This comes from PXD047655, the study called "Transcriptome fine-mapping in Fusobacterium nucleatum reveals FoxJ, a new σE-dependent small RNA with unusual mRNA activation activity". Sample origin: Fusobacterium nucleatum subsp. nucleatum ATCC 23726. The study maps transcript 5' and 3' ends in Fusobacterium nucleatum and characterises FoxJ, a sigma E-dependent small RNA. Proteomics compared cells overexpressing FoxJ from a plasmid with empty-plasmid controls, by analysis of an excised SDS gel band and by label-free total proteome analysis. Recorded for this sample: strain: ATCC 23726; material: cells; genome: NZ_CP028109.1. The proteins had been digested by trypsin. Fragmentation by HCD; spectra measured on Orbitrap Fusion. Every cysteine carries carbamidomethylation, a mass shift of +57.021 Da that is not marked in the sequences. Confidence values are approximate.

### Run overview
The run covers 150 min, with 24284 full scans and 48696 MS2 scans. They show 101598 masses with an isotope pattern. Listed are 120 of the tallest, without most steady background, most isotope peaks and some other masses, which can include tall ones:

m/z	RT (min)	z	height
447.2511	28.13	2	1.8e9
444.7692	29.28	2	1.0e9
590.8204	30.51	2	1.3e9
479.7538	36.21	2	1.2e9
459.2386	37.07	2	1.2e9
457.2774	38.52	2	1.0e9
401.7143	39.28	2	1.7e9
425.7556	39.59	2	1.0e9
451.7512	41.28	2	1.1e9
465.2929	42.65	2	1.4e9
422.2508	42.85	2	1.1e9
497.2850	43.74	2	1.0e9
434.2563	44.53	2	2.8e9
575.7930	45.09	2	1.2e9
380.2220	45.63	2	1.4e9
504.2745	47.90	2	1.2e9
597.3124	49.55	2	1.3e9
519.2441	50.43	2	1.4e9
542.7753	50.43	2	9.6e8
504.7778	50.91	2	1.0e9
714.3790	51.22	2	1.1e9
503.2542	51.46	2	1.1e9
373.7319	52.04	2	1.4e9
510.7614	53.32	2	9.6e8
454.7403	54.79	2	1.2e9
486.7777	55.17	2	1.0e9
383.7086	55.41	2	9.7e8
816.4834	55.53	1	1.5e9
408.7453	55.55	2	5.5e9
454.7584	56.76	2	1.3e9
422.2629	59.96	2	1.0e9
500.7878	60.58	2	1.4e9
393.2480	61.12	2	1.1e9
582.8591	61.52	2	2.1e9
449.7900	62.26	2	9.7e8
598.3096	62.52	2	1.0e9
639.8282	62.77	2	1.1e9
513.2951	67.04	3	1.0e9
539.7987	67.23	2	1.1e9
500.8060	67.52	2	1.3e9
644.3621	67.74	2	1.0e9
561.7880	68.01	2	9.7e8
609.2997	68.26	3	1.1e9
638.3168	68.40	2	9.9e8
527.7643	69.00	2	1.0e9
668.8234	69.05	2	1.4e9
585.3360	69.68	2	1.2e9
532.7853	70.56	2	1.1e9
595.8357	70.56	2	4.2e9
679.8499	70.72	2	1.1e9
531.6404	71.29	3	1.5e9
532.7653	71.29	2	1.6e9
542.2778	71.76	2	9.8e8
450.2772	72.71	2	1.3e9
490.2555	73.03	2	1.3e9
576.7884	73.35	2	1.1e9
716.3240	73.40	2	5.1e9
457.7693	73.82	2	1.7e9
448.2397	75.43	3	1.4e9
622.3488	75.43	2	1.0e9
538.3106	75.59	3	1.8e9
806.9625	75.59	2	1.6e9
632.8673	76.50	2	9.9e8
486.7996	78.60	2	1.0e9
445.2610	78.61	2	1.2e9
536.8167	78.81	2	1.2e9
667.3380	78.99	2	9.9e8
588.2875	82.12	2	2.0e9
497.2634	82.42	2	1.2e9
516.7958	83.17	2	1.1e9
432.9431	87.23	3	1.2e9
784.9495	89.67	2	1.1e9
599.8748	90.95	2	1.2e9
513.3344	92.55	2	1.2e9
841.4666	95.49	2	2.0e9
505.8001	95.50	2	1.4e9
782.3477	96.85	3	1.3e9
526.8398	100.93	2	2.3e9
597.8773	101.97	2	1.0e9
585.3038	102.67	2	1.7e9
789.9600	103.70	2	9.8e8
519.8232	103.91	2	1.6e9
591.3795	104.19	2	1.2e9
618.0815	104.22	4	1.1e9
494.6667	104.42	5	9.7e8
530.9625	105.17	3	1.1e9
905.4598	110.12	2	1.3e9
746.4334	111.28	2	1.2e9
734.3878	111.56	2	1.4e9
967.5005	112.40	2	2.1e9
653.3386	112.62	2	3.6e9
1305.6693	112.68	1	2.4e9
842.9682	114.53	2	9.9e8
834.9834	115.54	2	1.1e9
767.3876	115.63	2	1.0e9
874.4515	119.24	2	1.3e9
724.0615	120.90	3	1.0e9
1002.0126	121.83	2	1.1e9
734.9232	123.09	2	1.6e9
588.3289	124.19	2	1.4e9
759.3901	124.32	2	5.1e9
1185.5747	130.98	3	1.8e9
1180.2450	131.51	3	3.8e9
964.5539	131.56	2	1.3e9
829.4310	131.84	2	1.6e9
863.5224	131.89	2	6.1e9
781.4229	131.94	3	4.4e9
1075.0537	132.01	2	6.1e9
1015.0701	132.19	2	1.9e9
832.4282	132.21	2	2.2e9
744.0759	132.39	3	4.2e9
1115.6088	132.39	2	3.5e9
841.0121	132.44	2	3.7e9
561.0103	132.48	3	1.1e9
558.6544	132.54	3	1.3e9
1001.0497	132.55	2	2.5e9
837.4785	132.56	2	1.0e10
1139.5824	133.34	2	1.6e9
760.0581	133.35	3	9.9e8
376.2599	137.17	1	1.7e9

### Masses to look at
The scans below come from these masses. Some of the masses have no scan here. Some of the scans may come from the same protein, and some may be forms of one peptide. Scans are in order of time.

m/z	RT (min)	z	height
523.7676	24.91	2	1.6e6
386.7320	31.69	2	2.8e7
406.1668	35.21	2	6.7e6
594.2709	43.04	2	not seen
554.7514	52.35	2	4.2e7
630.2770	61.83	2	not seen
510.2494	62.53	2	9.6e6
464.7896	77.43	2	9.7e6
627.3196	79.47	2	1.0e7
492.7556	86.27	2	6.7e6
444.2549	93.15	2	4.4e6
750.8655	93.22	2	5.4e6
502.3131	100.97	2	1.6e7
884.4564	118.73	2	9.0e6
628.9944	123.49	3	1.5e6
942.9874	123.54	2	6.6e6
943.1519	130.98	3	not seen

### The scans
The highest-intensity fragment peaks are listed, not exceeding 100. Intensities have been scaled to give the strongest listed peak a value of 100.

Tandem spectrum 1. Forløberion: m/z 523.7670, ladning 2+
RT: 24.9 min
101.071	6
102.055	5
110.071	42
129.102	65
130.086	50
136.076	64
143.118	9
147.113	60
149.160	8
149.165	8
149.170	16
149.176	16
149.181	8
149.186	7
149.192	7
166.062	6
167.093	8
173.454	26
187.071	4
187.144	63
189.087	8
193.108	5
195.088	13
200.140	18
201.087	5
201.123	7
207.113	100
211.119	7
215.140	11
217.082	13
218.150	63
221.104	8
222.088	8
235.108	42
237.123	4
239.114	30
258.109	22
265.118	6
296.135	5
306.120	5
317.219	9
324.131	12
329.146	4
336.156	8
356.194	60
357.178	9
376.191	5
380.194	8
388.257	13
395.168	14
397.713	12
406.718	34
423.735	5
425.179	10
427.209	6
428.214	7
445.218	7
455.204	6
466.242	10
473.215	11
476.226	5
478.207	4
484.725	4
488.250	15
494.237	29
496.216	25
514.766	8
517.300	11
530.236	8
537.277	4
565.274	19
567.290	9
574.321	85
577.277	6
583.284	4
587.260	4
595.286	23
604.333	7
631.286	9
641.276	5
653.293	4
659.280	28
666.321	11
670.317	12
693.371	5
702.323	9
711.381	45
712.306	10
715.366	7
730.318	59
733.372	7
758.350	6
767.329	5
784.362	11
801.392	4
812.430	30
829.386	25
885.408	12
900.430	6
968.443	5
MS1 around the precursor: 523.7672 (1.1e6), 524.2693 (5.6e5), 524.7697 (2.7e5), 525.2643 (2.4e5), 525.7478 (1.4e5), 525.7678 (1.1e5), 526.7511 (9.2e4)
Peptide call: AYTHGEAVAK, probability 99%
Source protein: a variant or close relative of Bifunctional 3-dehydroquinate synthase/phosphatase (aroB, Q8RF47)
Labelled peaks:
207.113  a2+
574.321  y6+
129.102  y1-H2O+
136.076  immonium Y
218.150  y2+
356.194  y7++
147.113  y1+
730.318  b7+
130.086  y1-NH3+
711.381  y7+
235.108  b2+
110.071  immonium H
406.718  y8++
239.114  TH internal
812.430  y8+
659.280  b6+
829.386  b8+
258.109  GEA internal
200.140  y2-H2O+
488.250  y9++
395.168  HGEA internal
388.257  y4+
195.088  HG internal
397.713  y8-H2O++
324.131  HGE internal
473.215  b4+
517.300  y5+
712.306  b7-H2O+
425.179  THGE internal
357.178  GEAV internal
631.286  a6+
702.323  a7+
317.219  y3+
514.766  parent-H2O++
336.156  b3+
530.236  b5+
167.093  HG-CO internal
221.104  TH-H2O internal
211.119  TH-CO internal
201.123  y2-NH3+
445.218  a4+
265.118  YT internal
455.204  b4-H2O+
900.430  b9+
201.087  EA internal
296.135  THG internal
306.120  HGE-H2O internal
641.276  b6-H2O+
693.371  y7-H2O+
102.055  immonium E
187.071  GE internal
801.392  a8+
237.123  YT-CO internal

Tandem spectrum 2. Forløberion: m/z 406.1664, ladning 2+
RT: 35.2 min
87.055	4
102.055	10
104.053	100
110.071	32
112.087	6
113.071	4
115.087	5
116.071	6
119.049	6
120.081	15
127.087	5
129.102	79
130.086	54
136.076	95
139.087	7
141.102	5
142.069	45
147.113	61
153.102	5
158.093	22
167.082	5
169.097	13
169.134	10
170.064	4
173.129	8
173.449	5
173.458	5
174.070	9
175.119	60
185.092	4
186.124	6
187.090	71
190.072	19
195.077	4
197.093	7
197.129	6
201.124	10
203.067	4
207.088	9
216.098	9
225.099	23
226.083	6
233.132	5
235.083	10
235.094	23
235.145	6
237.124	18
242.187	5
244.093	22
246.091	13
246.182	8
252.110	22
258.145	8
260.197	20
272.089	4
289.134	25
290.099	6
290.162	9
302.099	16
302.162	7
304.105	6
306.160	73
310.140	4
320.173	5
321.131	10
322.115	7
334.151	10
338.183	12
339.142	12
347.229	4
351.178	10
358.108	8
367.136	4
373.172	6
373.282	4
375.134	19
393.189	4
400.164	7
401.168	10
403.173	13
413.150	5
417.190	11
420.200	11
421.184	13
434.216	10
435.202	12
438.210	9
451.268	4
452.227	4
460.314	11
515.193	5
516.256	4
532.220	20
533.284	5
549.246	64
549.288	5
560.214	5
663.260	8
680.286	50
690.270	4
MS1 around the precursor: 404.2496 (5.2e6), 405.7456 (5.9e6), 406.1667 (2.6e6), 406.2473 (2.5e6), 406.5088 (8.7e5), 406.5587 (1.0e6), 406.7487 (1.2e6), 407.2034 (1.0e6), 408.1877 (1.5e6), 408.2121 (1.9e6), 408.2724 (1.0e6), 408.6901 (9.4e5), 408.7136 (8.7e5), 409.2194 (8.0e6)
Peptide call: unidentified

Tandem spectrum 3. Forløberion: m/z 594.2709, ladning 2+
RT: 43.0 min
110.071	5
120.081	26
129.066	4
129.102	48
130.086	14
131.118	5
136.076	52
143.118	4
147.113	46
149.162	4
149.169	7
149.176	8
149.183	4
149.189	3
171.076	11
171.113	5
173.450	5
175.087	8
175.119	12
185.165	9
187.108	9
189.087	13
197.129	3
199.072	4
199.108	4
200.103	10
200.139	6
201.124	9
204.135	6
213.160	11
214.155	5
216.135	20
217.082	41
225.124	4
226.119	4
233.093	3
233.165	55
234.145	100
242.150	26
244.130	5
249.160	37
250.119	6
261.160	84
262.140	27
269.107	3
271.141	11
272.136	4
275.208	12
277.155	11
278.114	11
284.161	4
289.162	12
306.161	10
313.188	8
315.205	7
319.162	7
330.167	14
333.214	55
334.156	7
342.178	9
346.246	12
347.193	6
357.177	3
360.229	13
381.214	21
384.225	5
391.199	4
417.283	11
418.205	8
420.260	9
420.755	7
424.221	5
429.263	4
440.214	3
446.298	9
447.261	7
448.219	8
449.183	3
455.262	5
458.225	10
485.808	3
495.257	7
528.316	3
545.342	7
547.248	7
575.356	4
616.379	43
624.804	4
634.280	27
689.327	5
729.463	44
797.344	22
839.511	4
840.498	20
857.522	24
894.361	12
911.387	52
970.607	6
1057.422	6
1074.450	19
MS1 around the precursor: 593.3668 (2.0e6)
Peptide call: LYNYSEENR, probability 50%; alternatively IYNYSEENR, probability 50%
Mass alone cannot separate the I and L versions.
Source protein: Bifunctional 3-dehydroquinate synthase/phosphatase (aroB, Q8RF47)
Labelled peaks for the first candidate:
911.387  y7+
136.076  immonium Y
249.160  a2+
634.280  y5+
797.344  y6+
1074.450  y8+
289.162  y2+
894.361  y7-NH3+
175.119  y1+
277.155  b2+
418.205  y3+
547.248  y4+
1057.422  y8-NH3+
391.199  b3+
272.136  y2-NH3+
Probably mixed in: TDIQIAQAAKK, charge 2, m/z 593.84; its peaks: y1+ 147.113, b2+ 217.082, y2+ 275.208, b3+ 330.167, y3+ 346.246, y4+ 417.283, b4+ 458.225, y5+ 545.342, y6+ 616.379, y7+ 729.463, y8+ 857.522, y9+ 970.607

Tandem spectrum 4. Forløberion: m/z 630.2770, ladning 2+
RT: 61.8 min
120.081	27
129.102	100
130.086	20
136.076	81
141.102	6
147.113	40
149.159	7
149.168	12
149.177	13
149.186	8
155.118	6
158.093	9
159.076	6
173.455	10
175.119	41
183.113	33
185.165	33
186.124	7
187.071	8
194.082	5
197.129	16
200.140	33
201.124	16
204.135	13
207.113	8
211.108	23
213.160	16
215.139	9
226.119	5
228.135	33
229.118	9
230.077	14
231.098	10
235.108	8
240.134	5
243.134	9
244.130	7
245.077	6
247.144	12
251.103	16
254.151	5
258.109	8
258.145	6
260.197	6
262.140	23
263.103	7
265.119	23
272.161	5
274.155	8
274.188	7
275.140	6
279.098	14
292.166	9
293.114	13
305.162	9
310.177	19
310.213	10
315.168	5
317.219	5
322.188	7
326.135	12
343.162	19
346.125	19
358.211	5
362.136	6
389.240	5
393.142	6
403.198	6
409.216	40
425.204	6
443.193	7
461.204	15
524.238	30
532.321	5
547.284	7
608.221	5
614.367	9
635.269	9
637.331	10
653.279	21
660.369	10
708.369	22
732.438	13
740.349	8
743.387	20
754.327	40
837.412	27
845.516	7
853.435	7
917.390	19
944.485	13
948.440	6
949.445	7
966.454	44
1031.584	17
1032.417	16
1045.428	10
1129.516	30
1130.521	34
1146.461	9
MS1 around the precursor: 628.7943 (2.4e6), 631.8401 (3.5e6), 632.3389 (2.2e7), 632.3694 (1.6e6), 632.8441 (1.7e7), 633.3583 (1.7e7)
Peptide call: LNDYTEDFDK, probability 99%
Source protein: Bifunctional 3-dehydroquinate synthase/phosphatase (aroB, Q8RF47)
Labelled peaks:
129.102  y1-H2O+
136.076  immonium Y
147.113  y1+
754.327  y6+
200.140  a2+
228.135  b2+
524.238  y4+
120.081  immonium F
262.140  y2+
211.108  b2-NH3+
653.279  y5+
130.086  y1-NH3+
346.125  TED internal
343.162  b3+
917.390  y7+
1032.417  y8+
326.135  b3-NH3+
635.269  y5-H2O+
1146.461  y9+
244.130  y2-H2O+
393.142  NDY internal
315.168  a3+

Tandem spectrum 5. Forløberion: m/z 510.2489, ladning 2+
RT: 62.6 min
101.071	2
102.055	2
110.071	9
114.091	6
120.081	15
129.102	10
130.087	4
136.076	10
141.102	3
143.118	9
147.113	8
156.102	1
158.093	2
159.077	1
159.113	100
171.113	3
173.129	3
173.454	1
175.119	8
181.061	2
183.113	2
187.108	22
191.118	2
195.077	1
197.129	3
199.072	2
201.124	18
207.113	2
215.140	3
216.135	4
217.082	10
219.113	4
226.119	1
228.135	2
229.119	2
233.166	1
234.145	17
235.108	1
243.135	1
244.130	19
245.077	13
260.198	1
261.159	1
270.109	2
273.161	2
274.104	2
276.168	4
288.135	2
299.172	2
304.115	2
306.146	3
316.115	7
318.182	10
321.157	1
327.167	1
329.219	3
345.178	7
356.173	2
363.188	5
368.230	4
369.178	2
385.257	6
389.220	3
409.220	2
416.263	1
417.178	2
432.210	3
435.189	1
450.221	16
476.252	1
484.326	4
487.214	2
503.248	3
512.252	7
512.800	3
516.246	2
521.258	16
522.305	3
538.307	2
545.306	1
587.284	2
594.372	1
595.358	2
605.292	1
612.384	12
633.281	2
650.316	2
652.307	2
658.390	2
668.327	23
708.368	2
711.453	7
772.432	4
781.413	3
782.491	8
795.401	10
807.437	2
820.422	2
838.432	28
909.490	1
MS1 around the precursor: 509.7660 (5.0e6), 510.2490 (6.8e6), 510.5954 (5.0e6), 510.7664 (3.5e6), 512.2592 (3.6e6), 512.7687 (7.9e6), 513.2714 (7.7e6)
Peptide call: unknown

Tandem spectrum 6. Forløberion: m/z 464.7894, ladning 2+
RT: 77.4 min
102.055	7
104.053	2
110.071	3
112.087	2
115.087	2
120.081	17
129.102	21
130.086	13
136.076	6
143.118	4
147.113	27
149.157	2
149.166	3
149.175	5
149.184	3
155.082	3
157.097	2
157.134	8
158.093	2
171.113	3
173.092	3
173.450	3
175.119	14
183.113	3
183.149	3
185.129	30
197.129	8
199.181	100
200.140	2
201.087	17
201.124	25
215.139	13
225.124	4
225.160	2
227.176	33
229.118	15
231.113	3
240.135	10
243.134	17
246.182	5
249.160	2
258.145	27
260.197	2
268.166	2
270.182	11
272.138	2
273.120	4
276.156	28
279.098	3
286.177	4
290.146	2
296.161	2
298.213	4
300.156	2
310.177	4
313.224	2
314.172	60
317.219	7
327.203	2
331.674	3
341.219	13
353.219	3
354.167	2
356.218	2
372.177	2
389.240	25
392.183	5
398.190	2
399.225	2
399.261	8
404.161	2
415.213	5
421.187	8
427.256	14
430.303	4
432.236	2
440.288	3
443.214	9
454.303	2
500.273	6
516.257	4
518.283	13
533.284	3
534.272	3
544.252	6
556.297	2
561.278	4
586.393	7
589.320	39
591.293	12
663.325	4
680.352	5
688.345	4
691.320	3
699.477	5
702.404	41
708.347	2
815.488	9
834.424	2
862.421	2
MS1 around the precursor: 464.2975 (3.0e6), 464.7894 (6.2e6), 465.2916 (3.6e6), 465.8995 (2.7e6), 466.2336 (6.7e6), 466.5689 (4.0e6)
Peptide call: LLIAEIEK, probability 98%
Source protein: a variant or close relative of Bifunctional 3-dehydroquinate synthase/phosphatase (aroB, Q8RF47)
Labelled peaks:
199.181  a2+
314.172  IAE internal
702.404  y6+
589.320  y5+
227.176  b2+
276.156  y2+
147.113  y1+
258.145  y2-H2O+
389.240  y3+
129.102  y1-H2O+
427.256  LIAE internal
130.086  y1-NH3+
518.283  y4+
815.488  y7+
443.214  AEIE internal
102.055  immonium E
500.273  y4-H2O+
298.213  LIA internal
372.177  EIE internal
354.167  EIE-H2O internal
296.161  IAE-H2O internal

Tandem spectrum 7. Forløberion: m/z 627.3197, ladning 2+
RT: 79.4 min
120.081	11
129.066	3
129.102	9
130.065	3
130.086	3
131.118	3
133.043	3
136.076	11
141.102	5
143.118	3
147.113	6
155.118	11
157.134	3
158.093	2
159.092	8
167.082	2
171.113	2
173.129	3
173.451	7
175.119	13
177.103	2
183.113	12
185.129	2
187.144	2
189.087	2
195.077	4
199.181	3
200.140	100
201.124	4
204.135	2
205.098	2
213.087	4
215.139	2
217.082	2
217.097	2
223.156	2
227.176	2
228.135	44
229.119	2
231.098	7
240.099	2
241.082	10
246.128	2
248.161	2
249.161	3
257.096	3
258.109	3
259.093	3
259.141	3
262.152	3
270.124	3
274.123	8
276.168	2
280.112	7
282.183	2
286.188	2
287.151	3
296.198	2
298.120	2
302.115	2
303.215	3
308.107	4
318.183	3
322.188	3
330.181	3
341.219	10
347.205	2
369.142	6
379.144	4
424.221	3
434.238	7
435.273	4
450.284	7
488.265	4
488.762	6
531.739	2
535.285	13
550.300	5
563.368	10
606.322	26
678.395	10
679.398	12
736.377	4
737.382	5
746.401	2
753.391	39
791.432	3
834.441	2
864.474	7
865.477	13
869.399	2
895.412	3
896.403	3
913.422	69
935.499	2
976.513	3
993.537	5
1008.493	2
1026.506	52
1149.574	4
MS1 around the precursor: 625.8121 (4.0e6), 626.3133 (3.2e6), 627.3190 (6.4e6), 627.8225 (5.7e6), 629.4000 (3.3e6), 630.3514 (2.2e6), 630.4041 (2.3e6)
Peptide call: NIICFATSATR, probability 99%
Source protein: Bifunctional 3-dehydroquinate synthase/phosphatase (aroB, Q8RF47)
Labelled peaks:
200.140  a2+
913.422  y8+
1026.506  y9+
228.135  b2+
753.391  y7+
606.322  y6+
175.119  y1+
535.285  y5+
120.081  immonium F
341.219  b3+
274.123  IC internal
434.238  y4+
280.112  CF-CO internal
379.144  CFA internal
308.107  CF internal
895.412  y8-H2O+
199.181  II-CO internal
133.043  immonium C(cam)
259.141  y2-NH3+
330.181  y3-NH3+
896.403  y8-NH3+
347.205  y3+
158.093  y1-NH3+
276.168  y2+
246.128  IC-CO internal
1008.493  y9-H2O+
189.087  TS internal
227.176  II internal
Probably mixed in: EEQWDIFRK, charge 2, m/z 625.81; its peaks: y1+ 147.113, b2+ 259.093, y2+ 303.215, y3+ 450.284, y4+ 563.368, y5+ 678.395, y6+ 864.474

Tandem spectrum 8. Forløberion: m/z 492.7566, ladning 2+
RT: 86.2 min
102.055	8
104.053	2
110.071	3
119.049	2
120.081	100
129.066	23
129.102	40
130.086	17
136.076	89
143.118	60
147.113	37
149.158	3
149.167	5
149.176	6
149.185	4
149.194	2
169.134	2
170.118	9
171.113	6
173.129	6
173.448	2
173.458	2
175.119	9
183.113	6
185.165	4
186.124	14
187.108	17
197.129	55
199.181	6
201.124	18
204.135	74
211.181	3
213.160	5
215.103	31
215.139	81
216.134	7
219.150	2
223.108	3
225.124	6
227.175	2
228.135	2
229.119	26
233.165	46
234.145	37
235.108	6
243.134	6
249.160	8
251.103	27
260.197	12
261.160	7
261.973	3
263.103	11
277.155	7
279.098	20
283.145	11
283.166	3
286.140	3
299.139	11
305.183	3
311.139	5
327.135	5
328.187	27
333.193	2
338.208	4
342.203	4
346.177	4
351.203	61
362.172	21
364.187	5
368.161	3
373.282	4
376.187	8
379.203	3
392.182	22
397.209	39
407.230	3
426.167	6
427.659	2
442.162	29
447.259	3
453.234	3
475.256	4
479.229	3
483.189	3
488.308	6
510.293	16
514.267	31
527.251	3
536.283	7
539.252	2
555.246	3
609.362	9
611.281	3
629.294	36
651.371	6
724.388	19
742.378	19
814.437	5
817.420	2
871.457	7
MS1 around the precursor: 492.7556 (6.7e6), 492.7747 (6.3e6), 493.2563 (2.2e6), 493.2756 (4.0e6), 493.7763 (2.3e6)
Peptide call: EILDYFGK, probability 99%
Source protein: Bifunctional 3-dehydroquinate synthase/phosphatase (aroB, Q8RF47)
Labelled peaks:
120.081  immonium F
136.076  immonium Y
215.139  a2+
204.135  y2+
351.203  y3+
129.102  y1-H2O+
147.113  y1+
629.294  y5+
514.267  y4+
251.103  DY-CO internal
229.119  LD internal
392.182  LDY internal
279.098  DY internal
742.378  y6+
201.124  LD-CO internal
130.086  y1-NH3+
187.108  y2-NH3+
186.124  y2-H2O+
283.145  YF-CO internal
102.055  a1+
243.134  b2+
426.167  DYF internal
225.124  b2-H2O+
199.181  IL-CO internal
311.139  YF internal
342.203  ILD internal
338.208  b3-H2O+
453.234  b4-H2O+
611.281  y5-H2O+
368.161  YFG internal
483.189  DYFG internal
227.175  IL internal
539.252  LDYF internal
333.193  y3-H2O+
Probably mixed in: LFDVLYSK, charge 2, m/z 492.77; its peaks: y2+ 234.145, b2+ 261.160, b3+ 376.187, y3+ 397.209, b4+ 475.256, y4+ 510.293, y5+ 609.362, y6+ 724.388, y7+ 871.457

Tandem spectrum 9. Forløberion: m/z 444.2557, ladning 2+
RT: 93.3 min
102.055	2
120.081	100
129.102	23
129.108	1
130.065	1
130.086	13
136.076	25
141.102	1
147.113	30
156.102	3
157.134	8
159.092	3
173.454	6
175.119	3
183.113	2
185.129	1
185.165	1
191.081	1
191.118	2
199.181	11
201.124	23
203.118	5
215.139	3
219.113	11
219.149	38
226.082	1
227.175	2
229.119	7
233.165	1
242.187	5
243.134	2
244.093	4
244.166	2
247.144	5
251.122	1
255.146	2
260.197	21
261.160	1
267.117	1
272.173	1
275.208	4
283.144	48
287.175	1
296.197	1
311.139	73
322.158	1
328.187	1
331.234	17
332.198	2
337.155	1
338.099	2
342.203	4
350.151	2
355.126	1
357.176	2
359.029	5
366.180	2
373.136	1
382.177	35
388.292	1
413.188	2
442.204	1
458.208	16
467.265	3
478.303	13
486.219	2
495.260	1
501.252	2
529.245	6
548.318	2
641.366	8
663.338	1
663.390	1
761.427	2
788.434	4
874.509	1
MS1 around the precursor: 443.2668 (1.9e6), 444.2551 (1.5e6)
Peptide call: VFYFAIK, probability 99%
Source protein: Bifunctional 3-dehydroquinate synthase/phosphatase (aroB, Q8RF47)
Labelled peaks:
120.081  immonium F
311.139  FY internal
283.144  FY-CO internal
219.149  a2+
382.177  YFA internal
147.113  y1+
136.076  immonium Y
129.102  y1-H2O+
260.197  y2+
331.234  y3+
458.208  FYF internal
130.086  y1-NH3+
478.303  y4+
219.113  FA internal
641.366  y5+
157.134  AI-CO internal
529.245  FYFA internal
242.187  y2-H2O+
247.144  b2+
788.434  y6+
332.198  FAI internal
191.118  FA-CO internal
495.260  YFAI internal
185.129  AI internal

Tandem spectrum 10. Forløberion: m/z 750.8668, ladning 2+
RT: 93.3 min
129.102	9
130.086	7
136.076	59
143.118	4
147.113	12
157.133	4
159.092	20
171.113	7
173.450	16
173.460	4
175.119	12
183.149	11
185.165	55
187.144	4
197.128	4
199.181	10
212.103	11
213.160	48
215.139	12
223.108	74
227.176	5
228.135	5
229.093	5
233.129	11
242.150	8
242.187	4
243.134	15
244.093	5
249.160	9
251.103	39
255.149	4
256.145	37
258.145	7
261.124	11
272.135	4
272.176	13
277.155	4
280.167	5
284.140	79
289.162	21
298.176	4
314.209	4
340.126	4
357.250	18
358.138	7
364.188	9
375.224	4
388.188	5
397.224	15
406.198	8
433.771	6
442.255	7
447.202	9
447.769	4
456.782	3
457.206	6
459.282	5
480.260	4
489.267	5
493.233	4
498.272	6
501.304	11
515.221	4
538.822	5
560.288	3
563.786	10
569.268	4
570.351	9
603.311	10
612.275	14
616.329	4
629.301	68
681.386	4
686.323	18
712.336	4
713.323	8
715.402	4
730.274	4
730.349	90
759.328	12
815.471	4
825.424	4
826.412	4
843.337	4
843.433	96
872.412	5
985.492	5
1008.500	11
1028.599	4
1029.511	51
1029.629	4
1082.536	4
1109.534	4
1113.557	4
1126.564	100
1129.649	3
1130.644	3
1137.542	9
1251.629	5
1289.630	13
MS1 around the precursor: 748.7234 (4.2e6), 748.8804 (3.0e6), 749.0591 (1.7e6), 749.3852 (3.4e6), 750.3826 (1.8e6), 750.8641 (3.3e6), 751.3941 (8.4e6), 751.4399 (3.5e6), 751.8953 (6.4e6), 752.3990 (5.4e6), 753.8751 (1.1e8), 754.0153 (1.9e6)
Peptide call: SYLEYIENNVEK, probability 99%
Source protein: Bifunctional 3-dehydroquinate synthase/phosphatase (aroB, Q8RF47)
Labelled peaks:
223.108  a2+
136.076  immonium Y
251.103  b2+
147.113  y1+
1008.500  y8+
603.311  y5+
129.102  y1-H2O+
1137.542  y9+
364.188  b3+
258.145  y2-H2O+
130.086  y1-NH3+
489.267  y4+
375.224  y3+
493.233  b4+
Probably mixed in: IVYPWITPNENR, charge 2, m/z 751.39; its peaks: y1+ 175.119, b2+ 213.160, y2+ 289.162, y5+ 629.301, y6+ 730.349, y7+ 843.433, y8+ 1029.511, y9+ 1126.564, y10+ 1289.630

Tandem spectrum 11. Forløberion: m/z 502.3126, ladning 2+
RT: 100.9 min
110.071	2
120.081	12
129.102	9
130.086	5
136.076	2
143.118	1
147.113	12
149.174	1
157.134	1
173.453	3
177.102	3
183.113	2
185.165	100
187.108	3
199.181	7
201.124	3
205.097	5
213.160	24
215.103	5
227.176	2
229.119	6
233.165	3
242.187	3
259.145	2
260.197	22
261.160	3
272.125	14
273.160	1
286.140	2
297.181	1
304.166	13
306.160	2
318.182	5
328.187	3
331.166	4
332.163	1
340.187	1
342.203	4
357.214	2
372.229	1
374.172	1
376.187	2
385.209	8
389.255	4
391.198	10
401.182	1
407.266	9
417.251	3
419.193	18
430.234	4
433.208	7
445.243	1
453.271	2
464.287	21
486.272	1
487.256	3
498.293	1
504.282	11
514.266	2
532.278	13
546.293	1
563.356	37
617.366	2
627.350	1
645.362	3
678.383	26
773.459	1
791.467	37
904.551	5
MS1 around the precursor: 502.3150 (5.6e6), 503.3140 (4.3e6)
Peptide call: VIIDVGFLK, probability 99%
Source protein: a variant or close relative of Bifunctional 3-dehydroquinate synthase/phosphatase (aroB, Q8RF47)
Labelled peaks:
185.165  a2+
791.467  y7+
563.356  y5+
678.383  y6+
213.160  b2+
260.197  y2+
464.287  y4+
419.193  DVGF internal
272.125  DVG internal
304.166  VGF internal
147.113  y1+
120.081  immonium F
129.102  y1-H2O+
407.266  y3+
385.209  IDVG internal
199.181  II-CO internal
229.119  ID internal
205.097  GF internal
215.103  DV internal
904.551  y8+
318.182  GFL internal
130.086  y1-NH3+
389.255  y3-H2O+
342.203  IID internal
233.165  FL-CO internal
242.187  y2-H2O+
177.102  GF-CO internal
328.187  IDV internal
201.124  ID-CO internal
261.160  FL internal
417.251  VGFL internal
187.108  DV-CO internal
227.176  II internal
773.459  y7-H2O+

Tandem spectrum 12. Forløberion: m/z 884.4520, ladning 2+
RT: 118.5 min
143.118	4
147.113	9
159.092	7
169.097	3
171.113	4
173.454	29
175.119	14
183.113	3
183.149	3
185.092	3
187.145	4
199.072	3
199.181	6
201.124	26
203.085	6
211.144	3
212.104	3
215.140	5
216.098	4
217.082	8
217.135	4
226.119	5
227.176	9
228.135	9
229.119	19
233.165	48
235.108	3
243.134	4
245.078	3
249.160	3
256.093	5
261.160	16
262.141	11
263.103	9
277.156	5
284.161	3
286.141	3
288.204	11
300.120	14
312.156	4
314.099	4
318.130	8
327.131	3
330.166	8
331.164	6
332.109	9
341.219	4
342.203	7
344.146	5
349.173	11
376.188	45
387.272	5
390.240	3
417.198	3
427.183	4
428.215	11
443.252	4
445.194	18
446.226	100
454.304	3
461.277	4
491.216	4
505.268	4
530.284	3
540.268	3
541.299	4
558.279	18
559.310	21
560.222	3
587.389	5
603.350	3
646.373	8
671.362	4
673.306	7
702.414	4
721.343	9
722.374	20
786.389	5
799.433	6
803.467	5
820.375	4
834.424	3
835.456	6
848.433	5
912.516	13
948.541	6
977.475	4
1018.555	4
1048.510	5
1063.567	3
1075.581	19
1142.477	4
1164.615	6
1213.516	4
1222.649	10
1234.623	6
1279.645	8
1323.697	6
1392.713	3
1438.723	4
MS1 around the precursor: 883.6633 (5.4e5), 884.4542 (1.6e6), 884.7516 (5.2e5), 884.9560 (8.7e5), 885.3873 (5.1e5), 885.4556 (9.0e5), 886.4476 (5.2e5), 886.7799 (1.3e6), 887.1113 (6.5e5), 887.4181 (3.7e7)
Peptide call: LFDIDTDLIYLPSDK, probability 90%
Source protein: Bifunctional 3-dehydroquinate synthase/phosphatase (aroB, Q8RF47)
Labelled peaks:
446.226  y4+
233.165  a2+
376.188  b3+
559.310  y5+
722.374  y6+
445.194  DIDT internal
261.160  b2+
300.120  PSD internal
428.215  y4-H2O+
349.173  y3+
262.141  y2+
332.109  DTD internal
147.113  y1+
330.166  IDT internal
1279.645  y11+
342.203  DLI internal
331.164  y3-H2O+
835.456  y7+
1164.615  y10+
948.541  y8+
344.146  DID internal
312.156  IDT-H2O internal
314.099  DTD-H2O internal
541.299  y5-H2O+
505.268  DLIY internal
443.252  TDLI internal
491.216  FDID internal
820.375  b7+
390.240  LIY internal
1063.567  y9+

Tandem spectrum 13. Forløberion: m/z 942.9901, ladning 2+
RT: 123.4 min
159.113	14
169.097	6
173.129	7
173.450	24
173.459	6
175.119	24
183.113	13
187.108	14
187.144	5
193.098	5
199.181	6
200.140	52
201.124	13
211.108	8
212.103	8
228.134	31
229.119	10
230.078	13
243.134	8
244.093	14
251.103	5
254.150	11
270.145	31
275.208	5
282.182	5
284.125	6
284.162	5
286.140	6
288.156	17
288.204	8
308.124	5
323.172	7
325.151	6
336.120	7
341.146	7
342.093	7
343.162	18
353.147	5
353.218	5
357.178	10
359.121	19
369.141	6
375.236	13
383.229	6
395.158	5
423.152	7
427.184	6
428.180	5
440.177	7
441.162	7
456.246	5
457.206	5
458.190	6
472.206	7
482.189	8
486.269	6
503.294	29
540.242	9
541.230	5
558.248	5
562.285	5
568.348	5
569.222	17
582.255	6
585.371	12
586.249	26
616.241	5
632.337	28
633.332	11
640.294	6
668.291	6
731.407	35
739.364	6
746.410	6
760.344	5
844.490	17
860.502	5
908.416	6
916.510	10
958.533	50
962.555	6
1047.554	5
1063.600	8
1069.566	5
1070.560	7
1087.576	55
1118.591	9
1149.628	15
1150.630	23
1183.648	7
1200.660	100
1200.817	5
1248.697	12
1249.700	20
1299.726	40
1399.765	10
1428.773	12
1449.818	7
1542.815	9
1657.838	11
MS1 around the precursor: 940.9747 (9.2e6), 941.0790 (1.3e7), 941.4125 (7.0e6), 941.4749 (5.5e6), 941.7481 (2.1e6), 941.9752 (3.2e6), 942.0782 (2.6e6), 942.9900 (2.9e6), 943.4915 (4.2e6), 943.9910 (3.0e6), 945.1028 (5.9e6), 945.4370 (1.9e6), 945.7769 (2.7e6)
Peptide call: NLDNEVLENIVEQSIR, probability 99%
Source protein: Bifunctional 3-dehydroquinate synthase/phosphatase (aroB, Q8RF47)
Labelled peaks:
1200.660  y10+
1087.576  y9+
200.140  a2+
958.533  y8+
1299.726  y11+
731.407  y6+
228.134  b2+
503.294  y4+
632.337  y5+
586.249  b5+
175.119  y1+
359.121  DNE internal
343.162  b3+
844.490  y7+
569.222  b5-NH3+
244.093  NE internal
183.113  SI-H2O internal
201.124  SI internal
230.078  DN internal
375.236  y3+
1428.773  y12+
1657.838  y14+
229.119  LD internal
357.178  LEN internal
1542.815  y13+
211.108  b2-NH3+
243.134  LE internal
288.204  y2+
173.129  SI-CO internal
472.206  LDNE internal
440.177  b4-NH3+
668.291  b6-NH3+
458.190  DNEV internal
486.269  y4-NH3+
325.151  b3-H2O+
456.246  NEVL internal
457.206  b4+
1069.566  y9-H2O+

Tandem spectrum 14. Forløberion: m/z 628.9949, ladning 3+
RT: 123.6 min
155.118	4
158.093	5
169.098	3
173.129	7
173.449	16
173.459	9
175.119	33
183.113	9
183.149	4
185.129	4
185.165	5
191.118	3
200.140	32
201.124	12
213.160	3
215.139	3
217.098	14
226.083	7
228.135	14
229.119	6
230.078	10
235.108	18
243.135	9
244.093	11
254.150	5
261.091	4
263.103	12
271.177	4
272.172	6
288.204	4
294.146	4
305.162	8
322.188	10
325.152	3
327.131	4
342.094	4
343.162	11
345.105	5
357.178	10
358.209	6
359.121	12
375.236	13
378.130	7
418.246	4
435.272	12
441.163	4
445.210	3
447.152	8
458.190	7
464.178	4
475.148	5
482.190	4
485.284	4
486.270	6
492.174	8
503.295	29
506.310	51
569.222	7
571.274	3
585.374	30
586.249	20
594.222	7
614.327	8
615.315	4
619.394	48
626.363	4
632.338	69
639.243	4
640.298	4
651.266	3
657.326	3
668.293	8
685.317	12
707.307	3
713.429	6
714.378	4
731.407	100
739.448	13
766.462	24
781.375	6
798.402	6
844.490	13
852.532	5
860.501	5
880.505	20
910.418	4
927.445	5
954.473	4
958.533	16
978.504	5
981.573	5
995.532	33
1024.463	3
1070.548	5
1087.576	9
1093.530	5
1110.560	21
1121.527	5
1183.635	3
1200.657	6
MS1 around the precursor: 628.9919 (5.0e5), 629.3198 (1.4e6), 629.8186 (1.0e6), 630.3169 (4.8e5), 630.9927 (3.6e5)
The same neutral mass as scan 13, in a different charge state and at about the same time. The peaks in common include scan 13's y3+, y4+, y5+, y6+, y7+, y8+, y9+ and y10+.
Peptide call: NLDNEVLENIVEQSIR, probability 99%
Source protein: Bifunctional 3-dehydroquinate synthase/phosphatase (aroB, Q8RF47)
Labelled peaks:
731.407  y6+
632.338  y5+
175.119  y1+
200.140  a2+
503.295  y4+
586.249  b5+
958.533  y8+
228.135  b2+
844.490  y7+
375.236  y3+
359.121  DNE internal
685.317  b6+
201.124  SI internal
244.093  NE internal
343.162  b3+
230.078  DN internal
357.178  LEN internal
1087.576  y9+
243.135  LE internal
183.113  SI-H2O internal
614.327  y5-H2O+
668.293  b6-NH3+
226.083  NE-H2O internal
173.129  SI-CO internal
569.222  b5-NH3+
458.190  DNEV internal
1200.657  y10+
229.119  LD internal
798.402  b7+
358.209  y3-NH3+
781.375  b7-NH3+
486.270  y4-NH3+
158.093  y1-NH3+
927.445  b8+
1070.548  y9-NH3+
185.165  VL-CO internal
288.204  y2+
910.418  b8-NH3+
615.315  y5-NH3+
271.177  y2-NH3+
485.284  y4-H2O+
714.378  y6-NH3+
657.326  a6+
215.139  LE-CO internal
213.160  VL internal
325.152  b3-H2O+
1024.463  b9-NH3+
1183.635  y10-NH3+
Probably mixed in: FDDNFIALFR, charge 2, m/z 629.32; its peaks: b2+ 263.103, y2+ 322.188, b3+ 378.130, y3+ 435.272, b4+ 492.174, y4+ 506.310, y5+ 619.394, b5+ 639.243, y6+ 766.462, y7+ 880.505, y8+ 995.532, y9+ 1110.560

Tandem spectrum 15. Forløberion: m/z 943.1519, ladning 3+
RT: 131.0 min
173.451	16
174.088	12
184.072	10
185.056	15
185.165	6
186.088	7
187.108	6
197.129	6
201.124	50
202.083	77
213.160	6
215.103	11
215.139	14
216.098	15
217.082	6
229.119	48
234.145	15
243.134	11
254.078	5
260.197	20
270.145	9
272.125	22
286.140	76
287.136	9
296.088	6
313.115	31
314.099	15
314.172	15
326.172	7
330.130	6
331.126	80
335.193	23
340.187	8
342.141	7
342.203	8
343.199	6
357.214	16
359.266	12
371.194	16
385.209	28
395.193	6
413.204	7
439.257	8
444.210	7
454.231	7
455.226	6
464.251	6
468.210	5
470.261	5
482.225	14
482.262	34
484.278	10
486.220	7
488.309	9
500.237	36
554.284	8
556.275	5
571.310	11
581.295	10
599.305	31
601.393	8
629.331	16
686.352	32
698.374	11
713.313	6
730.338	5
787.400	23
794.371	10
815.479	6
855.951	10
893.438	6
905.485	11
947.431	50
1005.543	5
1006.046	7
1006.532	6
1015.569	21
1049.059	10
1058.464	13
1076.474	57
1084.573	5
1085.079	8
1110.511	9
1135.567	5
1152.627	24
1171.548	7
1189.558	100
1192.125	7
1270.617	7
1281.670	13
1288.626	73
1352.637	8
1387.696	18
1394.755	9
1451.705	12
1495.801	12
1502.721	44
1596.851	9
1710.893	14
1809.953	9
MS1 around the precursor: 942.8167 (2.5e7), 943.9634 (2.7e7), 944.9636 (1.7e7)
Peptide call: unidentified
Part of the spectrum fits: DLGVDVVLECTGFFTSK, charge 2, m/z 943.97; its peaks: b2+ 229.119, y2+ 234.145, b3+ 286.140, y3+ 335.193, b4+ 385.209, y4+ 482.262, b5+ 500.237, b6+ 599.305, y5+ 629.331, y6+ 686.352, b7+ 698.374, y7+ 787.400, y8+ 947.431, y9+ 1076.474, y10+ 1189.558, y11+ 1288.626, y12+ 1387.696, y13+ 1502.721

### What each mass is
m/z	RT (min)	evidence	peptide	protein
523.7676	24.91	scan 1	AYTHGEAVAK	a variant or close relative of aroB
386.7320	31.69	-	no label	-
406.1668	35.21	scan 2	no label	-
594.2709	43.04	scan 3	LYNYSEENR (I or L uncertain)	aroB
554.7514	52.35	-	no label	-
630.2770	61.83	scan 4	LNDYTEDFDK	aroB
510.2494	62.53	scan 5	no label	-
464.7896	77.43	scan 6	LLIAEIEK	a variant or close relative of aroB
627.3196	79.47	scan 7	NIICFATSATR	aroB
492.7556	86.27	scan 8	EILDYFGK	aroB
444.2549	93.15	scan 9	VFYFAIK	aroB
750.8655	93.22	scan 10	SYLEYIENNVEK	aroB
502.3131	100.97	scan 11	VIIDVGFLK	a variant or close relative of aroB
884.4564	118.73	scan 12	LFDIDTDLIYLPSDK	aroB
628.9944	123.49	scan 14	NLDNEVLENIVEQSIR	aroB
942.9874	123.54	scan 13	NLDNEVLENIVEQSIR	aroB
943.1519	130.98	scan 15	no label	-

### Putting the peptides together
- Scans 1, 3, 4, 6, 7, 8, 9, 10, 11, 12, 13 and 14: 11 peptides of Bifunctional 3-dehydroquinate synthase/phosphatase (aroB, Q8RF47) or of its close relatives.